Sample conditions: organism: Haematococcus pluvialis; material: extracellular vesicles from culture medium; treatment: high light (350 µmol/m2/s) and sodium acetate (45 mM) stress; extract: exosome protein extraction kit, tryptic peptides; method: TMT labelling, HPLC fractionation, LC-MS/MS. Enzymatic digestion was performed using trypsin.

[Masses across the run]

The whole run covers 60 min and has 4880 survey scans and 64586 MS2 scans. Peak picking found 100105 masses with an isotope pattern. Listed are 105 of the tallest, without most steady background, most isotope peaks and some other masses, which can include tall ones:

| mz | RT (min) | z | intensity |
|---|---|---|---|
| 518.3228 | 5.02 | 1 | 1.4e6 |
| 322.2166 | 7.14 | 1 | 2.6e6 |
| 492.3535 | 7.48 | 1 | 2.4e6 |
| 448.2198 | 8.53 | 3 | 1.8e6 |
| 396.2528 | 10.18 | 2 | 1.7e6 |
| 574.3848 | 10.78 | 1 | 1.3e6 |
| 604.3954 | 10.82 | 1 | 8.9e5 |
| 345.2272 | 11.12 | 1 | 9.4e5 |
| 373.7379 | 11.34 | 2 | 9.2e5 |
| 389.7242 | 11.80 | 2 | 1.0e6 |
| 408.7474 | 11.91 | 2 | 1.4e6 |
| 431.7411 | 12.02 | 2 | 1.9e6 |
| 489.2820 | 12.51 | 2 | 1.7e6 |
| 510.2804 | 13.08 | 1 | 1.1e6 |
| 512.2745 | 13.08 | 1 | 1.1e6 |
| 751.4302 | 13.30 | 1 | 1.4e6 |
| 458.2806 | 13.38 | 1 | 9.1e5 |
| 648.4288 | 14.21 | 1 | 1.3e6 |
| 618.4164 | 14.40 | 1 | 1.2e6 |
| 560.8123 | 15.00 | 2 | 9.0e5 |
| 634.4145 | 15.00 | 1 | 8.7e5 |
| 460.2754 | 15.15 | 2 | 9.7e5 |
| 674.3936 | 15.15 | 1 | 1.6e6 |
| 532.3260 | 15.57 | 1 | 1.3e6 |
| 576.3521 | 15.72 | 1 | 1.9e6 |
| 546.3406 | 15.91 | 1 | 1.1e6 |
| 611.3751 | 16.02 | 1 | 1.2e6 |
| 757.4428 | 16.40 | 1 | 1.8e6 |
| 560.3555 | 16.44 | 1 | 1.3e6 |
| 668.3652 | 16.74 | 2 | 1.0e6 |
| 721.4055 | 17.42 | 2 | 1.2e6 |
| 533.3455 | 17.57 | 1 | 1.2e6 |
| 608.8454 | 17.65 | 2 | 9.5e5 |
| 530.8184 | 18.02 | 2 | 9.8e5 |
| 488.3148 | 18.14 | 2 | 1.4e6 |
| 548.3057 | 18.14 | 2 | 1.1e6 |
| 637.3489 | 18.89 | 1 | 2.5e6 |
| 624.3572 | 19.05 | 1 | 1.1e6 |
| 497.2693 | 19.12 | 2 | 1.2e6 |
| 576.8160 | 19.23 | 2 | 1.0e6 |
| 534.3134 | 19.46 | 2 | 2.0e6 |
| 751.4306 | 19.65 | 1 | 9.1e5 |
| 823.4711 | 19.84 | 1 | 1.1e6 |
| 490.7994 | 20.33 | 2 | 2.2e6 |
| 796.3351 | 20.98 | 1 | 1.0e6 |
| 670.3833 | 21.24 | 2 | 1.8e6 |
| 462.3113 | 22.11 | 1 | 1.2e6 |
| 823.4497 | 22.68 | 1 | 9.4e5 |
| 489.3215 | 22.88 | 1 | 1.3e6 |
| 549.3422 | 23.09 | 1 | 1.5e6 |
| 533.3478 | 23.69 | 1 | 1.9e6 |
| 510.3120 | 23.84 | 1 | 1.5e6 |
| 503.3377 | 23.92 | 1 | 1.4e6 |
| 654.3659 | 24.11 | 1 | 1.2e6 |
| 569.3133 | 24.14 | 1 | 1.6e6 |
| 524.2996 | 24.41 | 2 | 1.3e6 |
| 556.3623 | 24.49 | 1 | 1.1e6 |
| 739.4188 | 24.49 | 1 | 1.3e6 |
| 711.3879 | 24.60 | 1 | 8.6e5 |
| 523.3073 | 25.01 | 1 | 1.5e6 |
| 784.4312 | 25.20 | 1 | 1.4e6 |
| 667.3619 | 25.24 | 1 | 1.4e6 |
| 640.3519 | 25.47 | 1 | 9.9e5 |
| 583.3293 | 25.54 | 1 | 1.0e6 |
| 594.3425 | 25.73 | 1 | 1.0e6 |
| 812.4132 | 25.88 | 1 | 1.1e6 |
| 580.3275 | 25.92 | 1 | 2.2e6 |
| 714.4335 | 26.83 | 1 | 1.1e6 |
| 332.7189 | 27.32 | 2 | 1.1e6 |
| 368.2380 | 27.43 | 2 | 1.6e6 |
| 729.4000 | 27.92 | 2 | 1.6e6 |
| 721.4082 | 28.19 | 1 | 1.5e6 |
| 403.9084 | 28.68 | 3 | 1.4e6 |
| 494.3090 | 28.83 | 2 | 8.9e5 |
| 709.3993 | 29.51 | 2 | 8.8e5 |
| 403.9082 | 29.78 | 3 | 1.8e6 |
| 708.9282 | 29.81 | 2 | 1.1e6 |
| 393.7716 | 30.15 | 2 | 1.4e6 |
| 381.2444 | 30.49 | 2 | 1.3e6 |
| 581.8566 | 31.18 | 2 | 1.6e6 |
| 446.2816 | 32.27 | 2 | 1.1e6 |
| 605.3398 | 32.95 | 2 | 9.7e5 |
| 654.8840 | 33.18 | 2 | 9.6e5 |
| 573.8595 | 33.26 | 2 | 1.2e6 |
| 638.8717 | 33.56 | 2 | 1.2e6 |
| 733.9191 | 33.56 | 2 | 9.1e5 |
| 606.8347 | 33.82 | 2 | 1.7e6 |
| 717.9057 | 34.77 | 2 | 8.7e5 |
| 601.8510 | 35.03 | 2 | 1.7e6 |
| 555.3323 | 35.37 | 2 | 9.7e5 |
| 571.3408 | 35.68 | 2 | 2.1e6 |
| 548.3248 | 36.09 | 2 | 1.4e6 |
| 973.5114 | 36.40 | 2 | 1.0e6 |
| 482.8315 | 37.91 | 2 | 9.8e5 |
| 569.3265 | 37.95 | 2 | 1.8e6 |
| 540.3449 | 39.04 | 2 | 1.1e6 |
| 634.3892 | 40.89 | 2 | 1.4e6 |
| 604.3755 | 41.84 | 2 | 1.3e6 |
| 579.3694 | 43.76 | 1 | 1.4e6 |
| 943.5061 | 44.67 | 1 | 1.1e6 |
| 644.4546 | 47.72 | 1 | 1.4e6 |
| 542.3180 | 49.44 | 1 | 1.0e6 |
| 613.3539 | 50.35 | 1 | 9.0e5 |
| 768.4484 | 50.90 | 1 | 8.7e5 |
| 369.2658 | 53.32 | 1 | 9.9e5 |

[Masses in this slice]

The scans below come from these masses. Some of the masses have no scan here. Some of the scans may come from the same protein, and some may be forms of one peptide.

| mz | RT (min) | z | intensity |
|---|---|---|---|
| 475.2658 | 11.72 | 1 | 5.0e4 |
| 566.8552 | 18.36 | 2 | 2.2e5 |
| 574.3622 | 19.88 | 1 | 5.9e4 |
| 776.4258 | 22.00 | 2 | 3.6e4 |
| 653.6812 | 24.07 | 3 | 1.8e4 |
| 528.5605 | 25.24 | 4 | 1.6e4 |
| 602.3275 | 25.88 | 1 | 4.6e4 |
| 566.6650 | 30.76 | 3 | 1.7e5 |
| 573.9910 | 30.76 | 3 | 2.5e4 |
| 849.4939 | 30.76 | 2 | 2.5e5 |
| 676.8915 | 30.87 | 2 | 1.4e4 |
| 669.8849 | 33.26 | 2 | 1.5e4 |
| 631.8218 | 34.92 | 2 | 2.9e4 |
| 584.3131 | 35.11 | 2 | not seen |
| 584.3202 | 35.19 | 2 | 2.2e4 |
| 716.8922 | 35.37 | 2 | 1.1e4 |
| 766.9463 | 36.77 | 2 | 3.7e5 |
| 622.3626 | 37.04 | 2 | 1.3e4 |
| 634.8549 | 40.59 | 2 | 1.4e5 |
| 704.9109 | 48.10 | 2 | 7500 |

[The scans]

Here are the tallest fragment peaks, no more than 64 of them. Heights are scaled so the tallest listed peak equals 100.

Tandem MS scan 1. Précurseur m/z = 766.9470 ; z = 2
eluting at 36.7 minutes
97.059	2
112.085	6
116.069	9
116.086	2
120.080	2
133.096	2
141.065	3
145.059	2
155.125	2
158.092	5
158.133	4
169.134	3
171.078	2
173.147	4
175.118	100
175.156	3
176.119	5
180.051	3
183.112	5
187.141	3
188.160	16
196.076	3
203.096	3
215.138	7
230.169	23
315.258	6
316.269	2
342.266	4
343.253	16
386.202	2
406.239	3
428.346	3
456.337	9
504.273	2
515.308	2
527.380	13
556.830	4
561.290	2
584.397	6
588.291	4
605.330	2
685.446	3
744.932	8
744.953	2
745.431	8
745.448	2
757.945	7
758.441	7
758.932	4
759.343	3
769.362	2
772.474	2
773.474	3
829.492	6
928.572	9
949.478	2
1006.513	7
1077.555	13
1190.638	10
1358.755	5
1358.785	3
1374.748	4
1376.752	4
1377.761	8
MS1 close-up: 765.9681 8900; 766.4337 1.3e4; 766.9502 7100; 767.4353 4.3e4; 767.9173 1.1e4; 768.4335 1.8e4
Annotation:
y1	175.118
y4	504.273
y5	605.330
y9	949.478
y10	1006.513
y11	1077.555
y12	1190.638
b1	343.253
b2	456.337
b3	527.380
b4	584.397
b5	685.446
b6	772.474
b7	829.492
b8	928.572
b12	1358.785
y1-NH3	158.092
y3-NH3	386.202
y5-NH3	588.291
a1	315.258
a2	428.346
precursor-H2O++	757.945
precursor-NH3++	758.441
internal SG	145.059
internal TI	215.138
tag ion	230.169
Putative peptide: (+229.16)-LLAGTSGVTTIDR
Assignment confidence: confident
Alternatives: n/a
From: 3-oxoacyl-[acyl-carrier-protein] synthase (G9B652, Haematococcus lacustris)

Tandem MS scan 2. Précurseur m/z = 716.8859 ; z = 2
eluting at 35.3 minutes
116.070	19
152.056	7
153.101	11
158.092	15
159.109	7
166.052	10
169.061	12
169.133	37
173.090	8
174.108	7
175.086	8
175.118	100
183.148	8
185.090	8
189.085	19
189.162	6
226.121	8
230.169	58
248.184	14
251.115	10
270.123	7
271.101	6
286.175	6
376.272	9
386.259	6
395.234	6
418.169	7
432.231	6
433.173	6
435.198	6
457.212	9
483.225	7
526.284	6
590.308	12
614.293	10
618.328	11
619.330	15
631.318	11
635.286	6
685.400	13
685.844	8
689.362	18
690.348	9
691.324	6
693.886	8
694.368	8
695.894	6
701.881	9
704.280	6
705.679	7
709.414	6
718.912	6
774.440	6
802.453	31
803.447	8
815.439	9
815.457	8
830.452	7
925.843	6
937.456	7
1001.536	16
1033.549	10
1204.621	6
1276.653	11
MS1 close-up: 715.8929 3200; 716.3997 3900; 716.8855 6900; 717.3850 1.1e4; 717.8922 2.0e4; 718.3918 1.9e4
Annotation:
y1	175.118
y3	435.198
y5	631.318
y7	815.439
y9	1001.536
b2	432.231
b4	618.328
b5	689.362
b6	802.453
y1-NH3	158.092
y3-NH3	418.169
y5-NH3	614.293
internal PVME	457.212
tag ion	230.169
Putative peptide: (+229.16)-SDSVAIPVMER
Assignment confidence: confident
Alternatives: n/a
From: Starch synthase, chloroplastic/amyloplastic (HaLaN_12479, A0A699ZA62, Haematococcus lacustris)

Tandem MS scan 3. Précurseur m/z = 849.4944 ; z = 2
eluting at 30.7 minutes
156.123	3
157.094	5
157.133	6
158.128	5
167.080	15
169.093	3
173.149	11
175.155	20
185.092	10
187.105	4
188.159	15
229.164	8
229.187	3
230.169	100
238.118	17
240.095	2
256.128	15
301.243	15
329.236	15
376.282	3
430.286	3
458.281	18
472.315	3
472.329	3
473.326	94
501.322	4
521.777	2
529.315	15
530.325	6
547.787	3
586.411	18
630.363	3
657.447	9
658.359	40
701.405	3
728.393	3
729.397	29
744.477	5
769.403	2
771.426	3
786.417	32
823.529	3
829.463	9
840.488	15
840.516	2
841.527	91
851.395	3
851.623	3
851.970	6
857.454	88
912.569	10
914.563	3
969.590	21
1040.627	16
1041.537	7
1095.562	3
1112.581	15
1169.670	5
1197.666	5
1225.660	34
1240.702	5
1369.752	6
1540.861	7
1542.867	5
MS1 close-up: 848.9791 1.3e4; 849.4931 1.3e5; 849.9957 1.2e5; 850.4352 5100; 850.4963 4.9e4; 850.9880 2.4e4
Annotation:
y2	473.326
y3	586.411
y4	657.447
y5	744.477
y6	841.527
y7	912.569
y8	969.590
y9	1040.627
y10	1169.670
y11	1240.702
y12	1369.752
b1	329.236
b2	458.281
b3	529.315
b4	658.359
b5	729.397
b6	786.417
b7	857.454
b9	1041.537
b10	1112.581
b11	1225.660
y6-H2O	823.529
a1	301.243
a2	430.286
a3	501.322
a4	630.363
a5	701.405
a7	829.463
a11	1197.666
precursor-H2O++	840.488
internal PS-H2O	167.080
internal PS	185.092
internal APS-H2O	238.118
internal APS	256.128
tag ion	230.169
Putative peptide: (+229.16)-VEAEAGAPSALPK(+229.16)
Assignment confidence: confident
Alternatives: n/a
From: Obg-like ATPase 1 (HaLaN_17366, A0A699ZNF0, Haematococcus lacustris)

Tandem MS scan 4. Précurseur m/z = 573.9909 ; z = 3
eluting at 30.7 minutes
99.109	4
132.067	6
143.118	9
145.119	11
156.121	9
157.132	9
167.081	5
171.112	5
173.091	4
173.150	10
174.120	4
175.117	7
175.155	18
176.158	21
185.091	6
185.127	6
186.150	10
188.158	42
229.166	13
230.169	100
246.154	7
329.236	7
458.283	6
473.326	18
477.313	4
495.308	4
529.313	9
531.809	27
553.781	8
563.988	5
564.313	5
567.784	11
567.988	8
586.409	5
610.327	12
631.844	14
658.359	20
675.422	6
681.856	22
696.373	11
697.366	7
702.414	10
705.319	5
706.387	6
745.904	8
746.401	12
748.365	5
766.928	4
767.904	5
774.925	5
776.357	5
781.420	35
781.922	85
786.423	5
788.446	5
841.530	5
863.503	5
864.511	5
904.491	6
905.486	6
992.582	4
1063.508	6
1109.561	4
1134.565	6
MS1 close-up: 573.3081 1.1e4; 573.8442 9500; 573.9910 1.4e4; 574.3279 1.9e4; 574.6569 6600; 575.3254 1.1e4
Annotation: none
Putative peptide: unidentified

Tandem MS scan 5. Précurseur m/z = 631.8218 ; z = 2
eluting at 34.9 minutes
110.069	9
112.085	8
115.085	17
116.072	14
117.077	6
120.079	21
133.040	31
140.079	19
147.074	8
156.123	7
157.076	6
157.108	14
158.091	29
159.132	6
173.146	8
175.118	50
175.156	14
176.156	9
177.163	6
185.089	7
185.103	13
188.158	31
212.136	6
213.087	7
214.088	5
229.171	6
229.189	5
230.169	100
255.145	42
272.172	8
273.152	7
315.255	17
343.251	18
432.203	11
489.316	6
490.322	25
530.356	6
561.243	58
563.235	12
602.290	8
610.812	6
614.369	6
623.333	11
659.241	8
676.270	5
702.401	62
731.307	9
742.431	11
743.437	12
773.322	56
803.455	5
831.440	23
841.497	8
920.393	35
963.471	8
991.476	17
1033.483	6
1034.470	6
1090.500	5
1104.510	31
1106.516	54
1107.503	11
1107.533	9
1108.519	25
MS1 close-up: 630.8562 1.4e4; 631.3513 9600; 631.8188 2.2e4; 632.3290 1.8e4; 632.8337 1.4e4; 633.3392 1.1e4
Annotation:
y1	175.118
y2	272.172
y3	432.203
y4	561.243
y5	676.270
y6	773.322
y7	920.393
b1	343.251
b2	490.322
b4	702.401
b5	831.440
b6	991.476
y1-H2O	157.108
y1-NH3	158.091
y2-NH3	255.145
y5-NH3	659.241
a1	315.255
internal PD	213.087
R-NH3 immonium	112.085
F immonium	120.079
tag ion	230.169
Putative peptide: (+229.16)-LFPDEC(+57.02)PR
Assignment confidence: confident
Alternatives: n/a
From: Peptidyl-prolyl cis-trans isomerase (HaLaN_05975, A0A699Z5B9, Haematococcus lacustris)

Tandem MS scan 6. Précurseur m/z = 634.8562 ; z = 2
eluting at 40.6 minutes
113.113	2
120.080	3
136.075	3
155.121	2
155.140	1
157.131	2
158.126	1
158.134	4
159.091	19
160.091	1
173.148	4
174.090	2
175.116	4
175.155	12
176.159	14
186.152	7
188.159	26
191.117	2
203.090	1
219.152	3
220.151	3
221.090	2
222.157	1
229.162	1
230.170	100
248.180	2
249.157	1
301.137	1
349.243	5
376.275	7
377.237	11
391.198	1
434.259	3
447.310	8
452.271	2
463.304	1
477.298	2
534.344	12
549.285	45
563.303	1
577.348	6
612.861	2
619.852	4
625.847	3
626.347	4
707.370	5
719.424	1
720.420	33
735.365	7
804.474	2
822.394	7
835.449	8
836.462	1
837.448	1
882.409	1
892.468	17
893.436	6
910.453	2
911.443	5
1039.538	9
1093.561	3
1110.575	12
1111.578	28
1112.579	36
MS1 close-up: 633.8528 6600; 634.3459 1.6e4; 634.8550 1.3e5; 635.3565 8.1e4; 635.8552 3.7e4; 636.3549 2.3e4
Annotation:
y1	376.275
y2	447.310
y3	534.344
y4	720.420
y5	835.449
y6	892.468
b1	377.237
b2	434.259
b3	549.285
b4	735.365
b5	822.394
b6	893.436
a1	349.243
a4	707.370
precursor-H2O++	625.847
precursor-NH3++	626.347
F immonium	120.080
W immonium	159.091
tag ion	230.170
Putative peptide: (+229.16)-FGDWSAK(+229.16)
Assignment confidence: confident
Alternatives: n/a
From: Obg-like ATPase 1 (HaLaN_17366, A0A699ZNF0, Haematococcus lacustris)

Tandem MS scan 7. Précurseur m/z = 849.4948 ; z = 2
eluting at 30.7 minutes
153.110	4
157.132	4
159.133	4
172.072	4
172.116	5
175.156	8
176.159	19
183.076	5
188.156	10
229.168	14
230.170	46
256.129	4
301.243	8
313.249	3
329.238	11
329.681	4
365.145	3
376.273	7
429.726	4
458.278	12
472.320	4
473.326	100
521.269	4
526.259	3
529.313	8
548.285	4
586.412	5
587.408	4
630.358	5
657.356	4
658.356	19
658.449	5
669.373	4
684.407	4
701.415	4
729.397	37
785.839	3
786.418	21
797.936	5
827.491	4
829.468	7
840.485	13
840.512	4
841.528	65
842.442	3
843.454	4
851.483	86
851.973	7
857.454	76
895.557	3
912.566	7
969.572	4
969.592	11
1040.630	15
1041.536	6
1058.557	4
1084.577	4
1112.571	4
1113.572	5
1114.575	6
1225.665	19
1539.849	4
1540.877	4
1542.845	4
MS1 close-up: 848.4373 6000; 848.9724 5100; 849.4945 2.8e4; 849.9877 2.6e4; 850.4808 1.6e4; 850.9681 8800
The same precursor as scan 3 and at about the same time. Shared peaks include scan 3's b10, b11, y2, y3, y6, y7, y8 and y9.
Annotation:
y1	376.273
y2	473.326
y3	586.412
y6	841.528
y7	912.566
y8	969.592
y9	1040.630
b1	329.238
b2	458.278
b3	529.313
b4	658.356
b5	729.397
b6	786.418
b7	857.454
b9	1041.536
b10	1112.571
b11	1225.665
y7-NH3	895.557
a1	301.243
a10	1084.577
precursor-H2O++	840.485
internal APS	256.129
tag ion	230.170
b10 13C	1113.572
b10 13C2	1114.575
Putative peptide: (+229.16)-VEAEAGAPSALPK(+229.16)
Assignment confidence: confident
Alternatives: n/a
From: Obg-like ATPase 1 (HaLaN_17366, A0A699ZNF0, Haematococcus lacustris)

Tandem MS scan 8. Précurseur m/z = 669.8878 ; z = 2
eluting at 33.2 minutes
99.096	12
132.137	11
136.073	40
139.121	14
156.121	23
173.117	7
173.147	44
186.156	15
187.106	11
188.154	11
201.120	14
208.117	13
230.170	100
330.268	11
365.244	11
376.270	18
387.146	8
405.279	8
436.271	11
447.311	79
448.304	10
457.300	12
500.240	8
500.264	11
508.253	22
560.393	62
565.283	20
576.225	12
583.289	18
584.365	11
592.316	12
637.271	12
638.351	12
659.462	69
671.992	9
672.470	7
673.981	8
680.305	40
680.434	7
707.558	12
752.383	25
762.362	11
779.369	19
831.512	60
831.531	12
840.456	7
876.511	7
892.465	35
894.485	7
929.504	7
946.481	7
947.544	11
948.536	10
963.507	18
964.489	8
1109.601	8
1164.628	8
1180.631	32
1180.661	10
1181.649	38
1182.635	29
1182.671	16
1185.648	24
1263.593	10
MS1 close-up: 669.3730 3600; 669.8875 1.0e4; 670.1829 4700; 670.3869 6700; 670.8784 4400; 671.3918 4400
Annotation:
y1	376.270
y2	447.311
y3	560.393
y4	659.462
y6	831.512
b2	508.253
b3	565.283
b4	680.305
b5	779.369
b6	892.465
b7	963.507
y7-NH3	929.504
a1	365.244
internal DGDV	387.146
Y immonium	136.073
tag ion	230.170
Putative peptide: (+229.16)-YDGDVLAK(+229.16)
Assignment confidence: confident
Alternatives: n/a
From: Plastid-encoded RNA polymerase subunit alpha (HaLaN_12187, A0A699Z000, Haematococcus lacustris)

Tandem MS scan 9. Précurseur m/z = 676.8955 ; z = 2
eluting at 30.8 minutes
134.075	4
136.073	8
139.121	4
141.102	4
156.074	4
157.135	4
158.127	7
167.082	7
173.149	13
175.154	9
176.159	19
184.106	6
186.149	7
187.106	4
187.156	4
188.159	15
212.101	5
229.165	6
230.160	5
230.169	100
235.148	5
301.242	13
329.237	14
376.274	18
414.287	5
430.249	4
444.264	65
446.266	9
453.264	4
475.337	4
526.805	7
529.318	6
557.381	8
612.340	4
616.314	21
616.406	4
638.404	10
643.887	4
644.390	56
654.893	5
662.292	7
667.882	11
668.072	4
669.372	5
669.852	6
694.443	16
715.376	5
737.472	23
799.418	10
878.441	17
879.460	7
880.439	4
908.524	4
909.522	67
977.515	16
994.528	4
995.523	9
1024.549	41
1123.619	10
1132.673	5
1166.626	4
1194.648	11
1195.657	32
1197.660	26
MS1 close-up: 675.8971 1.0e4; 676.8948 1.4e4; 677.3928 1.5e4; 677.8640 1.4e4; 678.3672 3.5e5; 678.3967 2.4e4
Annotation:
y1	376.274
y2	475.337
y3	638.404
y4	737.472
y6	909.522
y7	1024.549
b1	329.237
b2	444.264
b4	616.314
b5	715.376
b6	878.441
b7	977.515
a1	301.242
precursor-H2O++	667.882
Y immonium	136.073
tag ion	230.169
Putative peptide: (+229.16)-VN(+0.98)GDVYVK(+229.16)
Assignment confidence: confident
Alternatives: n/a
From: protein disulfide-isomerase (HaLaN_19065, A0A699ZG49, Haematococcus lacustris)

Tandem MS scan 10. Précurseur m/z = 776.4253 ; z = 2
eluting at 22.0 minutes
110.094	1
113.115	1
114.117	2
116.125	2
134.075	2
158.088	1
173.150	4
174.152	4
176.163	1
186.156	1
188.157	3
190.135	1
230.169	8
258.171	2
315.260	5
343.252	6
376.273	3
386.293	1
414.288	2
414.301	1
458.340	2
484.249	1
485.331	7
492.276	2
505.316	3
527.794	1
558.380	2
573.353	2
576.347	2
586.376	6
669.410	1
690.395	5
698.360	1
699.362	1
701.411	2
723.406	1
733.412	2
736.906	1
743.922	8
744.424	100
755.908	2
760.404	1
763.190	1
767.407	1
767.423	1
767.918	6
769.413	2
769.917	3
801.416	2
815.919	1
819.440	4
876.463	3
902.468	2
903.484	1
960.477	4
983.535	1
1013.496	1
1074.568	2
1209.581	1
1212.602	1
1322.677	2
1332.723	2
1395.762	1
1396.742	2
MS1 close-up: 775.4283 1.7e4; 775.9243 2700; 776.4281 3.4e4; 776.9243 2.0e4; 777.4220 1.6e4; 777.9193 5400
Annotation:
y1	376.273
y2	505.316
y3	576.347
y4	690.395
y5	819.440
y9	1209.581
b1	343.252
b2	414.288
b3	485.331
b4	586.376
b5	733.412
y5-H2O	801.416
y6-CH4SO	902.468
b5-CH4SO	669.410
b8-CH4SO	983.535
a1	315.260
a2	386.293
a4	558.380
precursor-CH4SO++	744.424
precursor-H2O++	767.423
precursor-NH3++	767.918
tag ion	230.169
Putative peptide: (+229.16)-IAATM(+15.99)ENAQ(+0.98)K(+229.16)
Assignment confidence: confident
Alternatives: n/a
From: Maltose/maltodextrin-binding periplasmic protein (malE, P0AEX9, Escherichia coli)

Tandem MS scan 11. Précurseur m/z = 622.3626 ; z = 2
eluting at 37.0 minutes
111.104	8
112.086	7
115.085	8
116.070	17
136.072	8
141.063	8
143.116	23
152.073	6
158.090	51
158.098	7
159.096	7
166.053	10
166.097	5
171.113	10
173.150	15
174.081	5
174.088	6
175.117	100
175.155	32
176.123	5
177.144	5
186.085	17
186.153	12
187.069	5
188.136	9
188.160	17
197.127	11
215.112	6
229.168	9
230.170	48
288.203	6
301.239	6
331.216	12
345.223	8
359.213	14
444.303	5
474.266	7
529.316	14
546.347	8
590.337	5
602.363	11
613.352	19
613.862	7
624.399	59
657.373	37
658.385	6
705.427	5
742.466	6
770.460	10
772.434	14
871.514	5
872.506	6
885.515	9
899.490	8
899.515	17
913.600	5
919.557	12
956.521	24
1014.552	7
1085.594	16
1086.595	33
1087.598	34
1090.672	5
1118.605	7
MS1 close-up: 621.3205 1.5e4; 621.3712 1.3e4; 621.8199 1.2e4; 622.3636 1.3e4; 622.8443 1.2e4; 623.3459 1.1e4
Annotation:
y1	175.117
y2	288.203
y3	345.223
y4	474.266
y7	772.434
y8	885.515
b1	359.213
b3	529.316
b4	657.373
b5	770.460
b6	899.515
b7	956.521
y1-NH3	158.090
a1	331.216
a2	444.303
a5	742.466
precursor-H2O++	613.352
R-NH3 immonium	112.086
tag ion	230.170
y1 13C	176.123
Putative peptide: (+229.16)-ELGQLEGLR
Assignment confidence: confident
Alternatives: n/a
From: MTTase N-terminal domain-containing protein (HaLaN_18009, A0A699ZXW0, Haematococcus lacustris)

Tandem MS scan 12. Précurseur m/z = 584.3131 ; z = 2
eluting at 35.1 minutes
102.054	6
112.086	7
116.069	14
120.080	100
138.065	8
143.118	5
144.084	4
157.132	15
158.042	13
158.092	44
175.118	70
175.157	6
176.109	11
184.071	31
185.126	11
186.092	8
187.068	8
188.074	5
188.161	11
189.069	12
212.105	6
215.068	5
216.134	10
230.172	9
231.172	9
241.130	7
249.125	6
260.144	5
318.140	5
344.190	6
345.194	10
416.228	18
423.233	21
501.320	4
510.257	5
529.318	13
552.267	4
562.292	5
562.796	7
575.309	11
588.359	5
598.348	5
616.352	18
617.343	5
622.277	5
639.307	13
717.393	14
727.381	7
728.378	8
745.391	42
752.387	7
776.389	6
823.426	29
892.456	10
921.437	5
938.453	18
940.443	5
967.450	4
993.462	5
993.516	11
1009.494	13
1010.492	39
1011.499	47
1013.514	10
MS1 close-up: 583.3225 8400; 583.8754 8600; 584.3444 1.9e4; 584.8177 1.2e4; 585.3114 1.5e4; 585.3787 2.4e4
Annotation:
y1	175.118
y3	423.233
y4	552.267
y5	639.307
y6	752.387
y7	823.426
b1	345.194
b2	416.228
b3	529.318
b4	616.352
b5	745.391
b6	892.456
b7	993.516
y1-NH3	158.092
y5-NH3	622.277
b4-H2O	598.348
b5-H2O	727.381
a3	501.320
a5	717.393
precursor-H2O++	575.309
internal AL-CO	157.132
internal AL	185.126
E immonium	102.054
R-NH3 immonium	112.086
F immonium	120.080
Putative peptide: (+229.16)-DALSEFTR
Assignment confidence: confident
Alternatives: n/a
From: TPR_REGION domain-containing protein (HaLaN_27141, A0A6A0A7W1, Haematococcus lacustris)

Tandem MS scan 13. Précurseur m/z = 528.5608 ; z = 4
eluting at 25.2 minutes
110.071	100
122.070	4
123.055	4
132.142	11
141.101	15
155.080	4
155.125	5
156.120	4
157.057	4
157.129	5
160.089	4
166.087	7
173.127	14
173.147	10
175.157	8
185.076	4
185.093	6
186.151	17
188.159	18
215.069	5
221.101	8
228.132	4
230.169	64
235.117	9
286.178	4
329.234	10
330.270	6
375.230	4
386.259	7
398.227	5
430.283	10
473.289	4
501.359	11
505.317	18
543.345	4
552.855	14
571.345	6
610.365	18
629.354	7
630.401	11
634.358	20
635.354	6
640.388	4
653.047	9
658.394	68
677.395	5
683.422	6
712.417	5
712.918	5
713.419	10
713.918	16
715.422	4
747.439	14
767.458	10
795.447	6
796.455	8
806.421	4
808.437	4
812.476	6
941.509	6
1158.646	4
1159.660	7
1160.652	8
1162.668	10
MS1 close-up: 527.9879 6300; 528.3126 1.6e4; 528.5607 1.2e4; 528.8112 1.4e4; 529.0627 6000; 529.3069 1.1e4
Annotation:
y2	505.317
y3	634.358
y4	747.439
y5++	552.855
y6++	610.365
b1	329.234
b2	430.283
b4	658.394
b5	795.447
b5++	398.227
b4-H2O	640.388
a3	501.359
a4	630.401
a5	767.458
internal HP	235.117
internal DK(+229.16)	473.289
internal PDK(+229.16)L	683.422
internal PDK(+229.16)LEE	941.509
H immonium	110.071
tag ion	230.169
Putative peptide: (+229.16)-VTVEHPDK(+229.16)LEEK(+229.16)
Assignment confidence: confident
Alternatives: n/a
From: Maltose/maltodextrin-binding periplasmic protein (malE, P0AEX9, Escherichia coli)

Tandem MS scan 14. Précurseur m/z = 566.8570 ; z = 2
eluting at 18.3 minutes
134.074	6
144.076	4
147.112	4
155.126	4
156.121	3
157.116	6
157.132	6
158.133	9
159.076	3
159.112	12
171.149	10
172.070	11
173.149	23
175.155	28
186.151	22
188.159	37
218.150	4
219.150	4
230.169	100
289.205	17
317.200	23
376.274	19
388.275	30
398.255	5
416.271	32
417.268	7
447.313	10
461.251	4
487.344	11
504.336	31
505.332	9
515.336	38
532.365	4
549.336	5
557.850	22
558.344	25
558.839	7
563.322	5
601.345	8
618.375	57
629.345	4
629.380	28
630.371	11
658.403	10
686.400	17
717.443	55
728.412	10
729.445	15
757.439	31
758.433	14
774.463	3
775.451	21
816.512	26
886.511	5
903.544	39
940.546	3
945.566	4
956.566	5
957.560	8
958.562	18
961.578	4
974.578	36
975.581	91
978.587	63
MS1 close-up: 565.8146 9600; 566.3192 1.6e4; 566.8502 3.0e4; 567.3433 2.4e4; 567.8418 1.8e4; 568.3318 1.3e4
Annotation:
y1	376.274
y2	447.313
y3	504.336
y4	618.375
y5	717.443
y6	816.512
b1	317.200
b2	416.271
b3	515.336
b4	629.380
b5	686.400
b6	757.439
y4-NH3	601.345
b2-H2O	398.255
a1	289.205
a2	388.275
a3	487.344
a5	658.403
a6	729.445
precursor-H2O++	557.850
precursor-NH3++	558.344
internal NG-CO	144.076
internal NG	172.070
tag ion	230.169
Putative peptide: (+229.16)-SVVNGAK(+229.16)
Assignment confidence: confident
Alternatives: n/a
From: protein disulfide-isomerase (HaLaN_19065, A0A699ZG49, Haematococcus lacustris)

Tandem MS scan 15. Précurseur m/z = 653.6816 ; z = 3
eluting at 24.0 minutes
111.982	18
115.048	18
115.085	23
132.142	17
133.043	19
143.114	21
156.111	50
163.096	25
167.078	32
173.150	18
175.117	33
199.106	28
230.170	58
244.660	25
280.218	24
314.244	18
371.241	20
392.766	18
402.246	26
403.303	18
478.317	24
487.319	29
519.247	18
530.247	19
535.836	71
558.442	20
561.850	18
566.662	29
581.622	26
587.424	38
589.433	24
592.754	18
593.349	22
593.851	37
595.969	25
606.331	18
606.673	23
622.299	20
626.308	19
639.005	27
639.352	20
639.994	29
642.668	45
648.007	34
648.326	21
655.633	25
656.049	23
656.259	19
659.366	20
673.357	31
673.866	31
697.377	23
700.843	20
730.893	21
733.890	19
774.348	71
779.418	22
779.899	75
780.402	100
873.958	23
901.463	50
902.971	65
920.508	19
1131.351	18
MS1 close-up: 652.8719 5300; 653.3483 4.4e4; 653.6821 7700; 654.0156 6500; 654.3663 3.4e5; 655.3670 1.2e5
Annotation:
y1	175.117
y3	402.246
y6	774.348
b1	587.424
b5++	478.317
b6++	535.836
b7++	593.349
b8++	673.357
precursor-NH3+++	648.007
C(cam) immonium	133.043
tag ion	230.170
Putative peptide: (+229.16)-K(+229.16)PTVADDC(+57.02)PDLNR
Assignment confidence: confident
Alternatives: n/a
From: ubiquitinyl hydrolase 1 (HaLaN_06263, A0A699YKT2, Haematococcus lacustris)

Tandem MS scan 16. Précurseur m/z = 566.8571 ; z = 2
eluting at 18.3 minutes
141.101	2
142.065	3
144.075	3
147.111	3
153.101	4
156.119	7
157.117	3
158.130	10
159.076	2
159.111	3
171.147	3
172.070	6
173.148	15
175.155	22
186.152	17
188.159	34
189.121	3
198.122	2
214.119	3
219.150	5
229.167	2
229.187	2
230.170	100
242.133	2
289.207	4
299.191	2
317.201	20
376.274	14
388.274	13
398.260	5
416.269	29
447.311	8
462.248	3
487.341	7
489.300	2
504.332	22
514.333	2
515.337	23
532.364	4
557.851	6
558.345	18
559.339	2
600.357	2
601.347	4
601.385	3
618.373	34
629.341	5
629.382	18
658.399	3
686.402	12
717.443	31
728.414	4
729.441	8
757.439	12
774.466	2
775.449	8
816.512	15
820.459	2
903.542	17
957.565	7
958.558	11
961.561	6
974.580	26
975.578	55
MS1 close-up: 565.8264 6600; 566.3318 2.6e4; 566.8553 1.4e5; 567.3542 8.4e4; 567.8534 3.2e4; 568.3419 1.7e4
The same precursor as scan 14 and at about the same time. Recurring here: scan 14's b5, b6, y1, y2, y3, y4, y5 and y6.
Annotation:
y1	376.274
y2	447.311
y3	504.332
y4	618.373
y5	717.443
y6	816.512
b1	317.201
b2	416.269
b3	515.337
b4	629.382
b5	686.402
b6	757.439
y4-NH3	601.347
b2-H2O	398.260
a1	289.207
a2	388.274
a3	487.341
a4	601.385
a6	729.441
precursor-H2O++	557.851
precursor-NH3++	558.345
internal NG-CO	144.075
internal NG	172.070
internal VN	214.119
tag ion	230.170
Putative peptide: (+229.16)-SVVNGAK(+229.16)
Assignment confidence: confident
Alternatives: n/a
From: protein disulfide-isomerase (HaLaN_19065, A0A699ZG49, Haematococcus lacustris)

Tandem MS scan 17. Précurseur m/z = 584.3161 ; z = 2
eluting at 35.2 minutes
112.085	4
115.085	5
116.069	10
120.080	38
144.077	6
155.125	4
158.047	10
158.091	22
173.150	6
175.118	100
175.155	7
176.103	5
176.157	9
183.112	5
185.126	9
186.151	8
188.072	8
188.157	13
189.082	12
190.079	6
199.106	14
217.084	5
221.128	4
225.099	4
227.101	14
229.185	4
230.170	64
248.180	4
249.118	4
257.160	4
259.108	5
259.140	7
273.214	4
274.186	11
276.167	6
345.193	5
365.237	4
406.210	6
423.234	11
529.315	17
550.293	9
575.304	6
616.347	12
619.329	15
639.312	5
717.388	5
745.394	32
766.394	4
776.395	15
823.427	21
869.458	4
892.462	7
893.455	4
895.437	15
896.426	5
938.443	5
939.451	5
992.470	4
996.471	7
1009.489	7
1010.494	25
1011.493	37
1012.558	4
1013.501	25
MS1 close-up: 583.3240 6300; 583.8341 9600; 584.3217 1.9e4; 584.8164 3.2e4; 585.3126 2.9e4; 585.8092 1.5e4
Same precursor as scan 12 and at about the same time. Recurring here: scan 12's b3, b4, b5, b6, y1, y3, y5 and y7.
Annotation:
y1	175.118
y2	276.167
y3	423.234
y5	639.312
y7	823.427
b1	345.193
b3	529.315
b4	616.347
b5	745.394
b6	892.462
y1-NH3	158.091
y2-NH3	259.140
y3-NH3	406.210
precursor-H2O++	575.304
R-NH3 immonium	112.085
F immonium	120.080
tag ion	230.170
Putative peptide: (+229.16)-DALSEFTR
Assignment confidence: confident
Alternatives: n/a
From: TPR_REGION domain-containing protein (HaLaN_27141, A0A6A0A7W1, Haematococcus lacustris)

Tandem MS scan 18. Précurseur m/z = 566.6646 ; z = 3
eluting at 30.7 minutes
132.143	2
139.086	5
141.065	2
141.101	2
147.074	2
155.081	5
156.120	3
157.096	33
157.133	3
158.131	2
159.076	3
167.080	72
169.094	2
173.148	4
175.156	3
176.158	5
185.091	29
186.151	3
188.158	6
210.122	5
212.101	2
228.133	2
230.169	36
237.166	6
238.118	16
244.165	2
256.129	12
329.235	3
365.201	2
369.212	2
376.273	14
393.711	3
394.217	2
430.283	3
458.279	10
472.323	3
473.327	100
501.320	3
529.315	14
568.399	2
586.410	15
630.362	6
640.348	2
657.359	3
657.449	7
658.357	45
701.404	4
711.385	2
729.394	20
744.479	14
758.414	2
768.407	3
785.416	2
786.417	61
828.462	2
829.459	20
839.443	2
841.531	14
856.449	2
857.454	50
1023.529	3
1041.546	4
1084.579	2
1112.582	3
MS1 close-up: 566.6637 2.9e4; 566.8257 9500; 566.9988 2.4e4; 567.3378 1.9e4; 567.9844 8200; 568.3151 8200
The same neutral mass as scan 3, at another charge and at about the same time. The peaks in common include scan 3's b7, b9, b10, y2, y3, y4, y5 and y6.
Annotation:
y1	376.273
y2	473.327
y2++	237.166
y3	586.410
y4	657.449
y5	744.479
y6	841.531
b1	329.235
b2	458.279
b3	529.315
b4	658.357
b5	729.394
b6	786.417
b7	857.454
b9	1041.546
b10	1112.582
y3-H2O	568.399
b4-H2O	640.348
b5-H2O	711.385
b6-H2O	768.407
b7-H2O	839.443
b9-H2O	1023.529
a2	430.283
a3	501.320
a4	630.362
a5	701.404
a7	829.459
a10	1084.579
internal SA-H2O	141.065
internal PS-CO	157.096
internal SA	159.076
internal PS-H2O	167.080
internal PS	185.091
internal APS-H2O	238.118
internal APS	256.129
internal PSAL	369.212
tag ion	230.169
Putative peptide: (+229.16)-VEAEAGAPSALPK(+229.16)
Assignment confidence: confident
Alternatives: n/a
From: Obg-like ATPase 1 (HaLaN_17366, A0A699ZNF0, Haematococcus lacustris)

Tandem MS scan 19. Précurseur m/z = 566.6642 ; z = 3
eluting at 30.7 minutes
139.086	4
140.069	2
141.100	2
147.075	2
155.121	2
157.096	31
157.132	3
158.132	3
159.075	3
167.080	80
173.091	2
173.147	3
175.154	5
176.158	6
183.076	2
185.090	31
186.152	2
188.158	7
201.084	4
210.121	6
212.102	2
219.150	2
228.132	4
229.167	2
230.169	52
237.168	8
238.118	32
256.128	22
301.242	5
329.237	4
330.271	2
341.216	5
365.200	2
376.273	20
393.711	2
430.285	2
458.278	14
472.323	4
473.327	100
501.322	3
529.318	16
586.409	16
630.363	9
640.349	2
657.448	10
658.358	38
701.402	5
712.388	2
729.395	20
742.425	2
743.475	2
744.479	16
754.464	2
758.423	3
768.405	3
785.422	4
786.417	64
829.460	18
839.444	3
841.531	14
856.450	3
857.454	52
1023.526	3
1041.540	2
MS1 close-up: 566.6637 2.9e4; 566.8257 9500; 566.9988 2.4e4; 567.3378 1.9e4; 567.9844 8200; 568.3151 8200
Same precursor as scan 18 and at about the same time. Recurring here: scan 18's b9, y1, y2, y2++, y3, y4, y5 and y6.
Annotation:
y1	376.273
y2	473.327
y2++	237.168
y3	586.409
y4	657.448
y5	744.479
y6	841.531
b1	329.237
b2	458.278
b3	529.318
b4	658.358
b5	729.395
b6	786.417
b7	857.454
b9	1041.540
b4-H2O	640.349
b6-H2O	768.405
b7-H2O	839.444
b9-H2O	1023.526
a1	301.242
a2	430.285
a3	501.322
a4	630.363
a5	701.402
a6	758.423
a7	829.460
internal PS-CO	157.096
internal SA	159.075
internal PS-H2O	167.080
internal PS	185.090
internal APS-H2O	238.118
internal APS	256.128
tag ion	230.169
Putative peptide: (+229.16)-VEAEAGAPSALPK(+229.16)
Assignment confidence: confident
Alternatives: n/a
From: Obg-like ATPase 1 (HaLaN_17366, A0A699ZNF0, Haematococcus lacustris)

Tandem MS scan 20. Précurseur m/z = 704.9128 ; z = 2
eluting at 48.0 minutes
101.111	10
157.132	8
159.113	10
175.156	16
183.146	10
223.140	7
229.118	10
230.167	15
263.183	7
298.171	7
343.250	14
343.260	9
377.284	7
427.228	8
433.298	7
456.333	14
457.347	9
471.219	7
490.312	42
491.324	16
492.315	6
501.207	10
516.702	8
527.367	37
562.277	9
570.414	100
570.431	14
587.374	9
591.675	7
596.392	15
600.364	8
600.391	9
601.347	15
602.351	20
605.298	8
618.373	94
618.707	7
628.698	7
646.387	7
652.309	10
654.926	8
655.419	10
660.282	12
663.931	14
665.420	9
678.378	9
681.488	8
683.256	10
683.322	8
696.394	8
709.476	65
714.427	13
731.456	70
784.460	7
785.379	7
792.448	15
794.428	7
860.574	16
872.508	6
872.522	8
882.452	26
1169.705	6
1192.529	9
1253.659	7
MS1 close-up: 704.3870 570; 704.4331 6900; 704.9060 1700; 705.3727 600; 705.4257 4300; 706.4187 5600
Annotation:
y2	433.298
y3	490.312
y4	618.373
y5	731.456
y6	882.452
b1	343.250
b2	456.333
b3	527.367
b4	678.378
y4-H2O	600.364
y4-NH3	601.347
y5-NH3	714.427
precursor-NH3++	696.394
tag ion	230.167
Putative peptide: (+229.16)-ILAC(+47.98)LQGGK(+229.16)
Assignment confidence: fairly confident
Alternatives: n/a
From: Obg-like ATPase 1 (HaLaN_17366, A0A699ZNF0, Haematococcus lacustris)

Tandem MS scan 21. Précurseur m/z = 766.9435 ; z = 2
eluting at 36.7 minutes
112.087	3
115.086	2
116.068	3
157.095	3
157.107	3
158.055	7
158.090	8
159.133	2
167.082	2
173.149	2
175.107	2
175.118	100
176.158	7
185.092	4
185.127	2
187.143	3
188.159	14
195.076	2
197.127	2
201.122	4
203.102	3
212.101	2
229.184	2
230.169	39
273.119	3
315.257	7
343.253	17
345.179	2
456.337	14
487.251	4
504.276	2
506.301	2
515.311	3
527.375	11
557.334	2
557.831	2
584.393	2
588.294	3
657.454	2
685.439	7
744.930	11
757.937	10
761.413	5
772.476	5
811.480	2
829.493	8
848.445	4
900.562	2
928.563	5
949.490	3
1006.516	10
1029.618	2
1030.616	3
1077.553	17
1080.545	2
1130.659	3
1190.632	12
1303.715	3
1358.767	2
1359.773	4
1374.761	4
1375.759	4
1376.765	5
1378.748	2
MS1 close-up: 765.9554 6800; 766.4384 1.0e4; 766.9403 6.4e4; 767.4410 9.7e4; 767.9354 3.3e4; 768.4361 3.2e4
The same precursor as scan 1 and at about the same time. Shared peaks include scan 1's b8, b12, y1, y4, y9, y10, y11 and y12.
Annotation:
y1	175.118
y4	504.276
y7	761.413
y8	848.445
y9	949.490
y10	1006.516
y11	1077.553
y12	1190.632
b1	343.253
b2	456.337
b3	527.375
b4	584.393
b5	685.439
b6	772.476
b7	829.493
b8	928.563
b9	1029.618
b10	1130.659
b12	1358.767
y1-H2O	157.107
y1-NH3	158.090
y2-NH3	273.119
y4-NH3	487.251
y5-NH3	588.294
b7-H2O	811.480
a1	315.257
a8	900.562
precursor-H2O++	757.937
internal GV	157.095
internal TT-CO	175.107
internal TT-H2O	185.092
internal LA	185.127
internal VT	201.122
internal TT	203.102
internal TSGV	345.179
R-NH3 immonium	112.087
tag ion	230.169
Putative peptide: (+229.16)-LLAGTSGVTTIDR
Assignment confidence: confident
Alternatives: n/a
From: 3-oxoacyl-[acyl-carrier-protein] synthase (G9B652, Haematococcus lacustris)

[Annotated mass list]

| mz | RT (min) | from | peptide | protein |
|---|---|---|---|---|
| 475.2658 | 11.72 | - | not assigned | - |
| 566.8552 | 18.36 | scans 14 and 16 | (+229.16)-SVVNGAK(+229.16) | protein disulfide-isomerase (A0A699ZG49) |
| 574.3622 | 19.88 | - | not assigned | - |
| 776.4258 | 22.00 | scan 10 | (+229.16)-IAATM(+15.99)ENAQ(+0.98)K(+229.16) | malE |
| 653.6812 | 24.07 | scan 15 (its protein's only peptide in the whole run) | (+229.16)-K(+229.16)PTVADDC(+57.02)PDLNR | ubiquitinyl hydrolase 1 (A0A699YKT2) (rests on one peptide) |
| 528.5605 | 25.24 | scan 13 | (+229.16)-VTVEHPDK(+229.16)LEEK(+229.16) | malE |
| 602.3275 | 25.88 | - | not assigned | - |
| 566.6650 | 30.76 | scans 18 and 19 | (+229.16)-VEAEAGAPSALPK(+229.16) | Obg-like ATPase 1 (A0A699ZNF0) |
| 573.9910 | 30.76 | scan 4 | not assigned | - |
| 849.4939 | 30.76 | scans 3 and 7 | (+229.16)-VEAEAGAPSALPK(+229.16) | Obg-like ATPase 1 (A0A699ZNF0) |
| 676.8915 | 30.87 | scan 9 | (+229.16)-VN(+0.98)GDVYVK(+229.16) | protein disulfide-isomerase (A0A699ZG49) |
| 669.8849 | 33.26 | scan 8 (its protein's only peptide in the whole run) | (+229.16)-YDGDVLAK(+229.16) | Plastid-encoded RNA polymerase subunit alpha (A0A699Z000) (rests on one peptide) |
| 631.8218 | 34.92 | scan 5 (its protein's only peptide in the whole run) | (+229.16)-LFPDEC(+57.02)PR | Peptidyl-prolyl cis-trans isomerase (A0A699Z5B9) (rests on one peptide) |
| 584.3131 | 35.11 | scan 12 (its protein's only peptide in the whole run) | (+229.16)-DALSEFTR | TPR_REGION domain-containing protein (A0A6A0A7W1) (rests on one peptide) |
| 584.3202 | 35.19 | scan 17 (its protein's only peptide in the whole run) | (+229.16)-DALSEFTR | TPR_REGION domain-containing protein (A0A6A0A7W1) (rests on one peptide) |
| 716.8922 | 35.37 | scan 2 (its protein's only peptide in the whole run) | (+229.16)-SDSVAIPVMER | Starch synthase, chloroplastic/amyloplastic (A0A699ZA62) (rests on one peptide) |
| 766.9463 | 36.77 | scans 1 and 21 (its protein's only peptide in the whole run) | (+229.16)-LLAGTSGVTTIDR | 3-oxoacyl-[acyl-carrier-protein] synthase (G9B652) (rests on one peptide) |
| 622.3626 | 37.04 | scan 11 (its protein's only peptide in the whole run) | (+229.16)-ELGQLEGLR | MTTase N-terminal domain-containing protein (A0A699ZXW0) (rests on one peptide) |
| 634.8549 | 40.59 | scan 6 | (+229.16)-FGDWSAK(+229.16) | Obg-like ATPase 1 (A0A699ZNF0) |
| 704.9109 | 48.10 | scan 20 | (+229.16)-ILAC(+47.98)LQGGK(+229.16) | Obg-like ATPase 1 (A0A699ZNF0) |

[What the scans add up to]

- Scans 3, 6, 7, 18, 19 and 20: 3 peptides of Obg-like ATPase 1 (HaLaN_17366, A0A699ZNF0, Haematococcus lacustris). These scans cover residues 144-152, 156-162 and 245-257 of its 300 residues.
- Scans 9, 14 and 16: 2 peptides of protein disulfide-isomerase (HaLaN_19065, A0A699ZG49, Haematococcus lacustris). These scans cover residues 41-47 and 189-196 of its 248 residues.
- Scans 10 and 13: 2 peptides of Maltose/maltodextrin-binding periplasmic protein (malE, P0AEX9, Escherichia coli). These scans cover residues 61-72 and 343-352 of its 396 residues.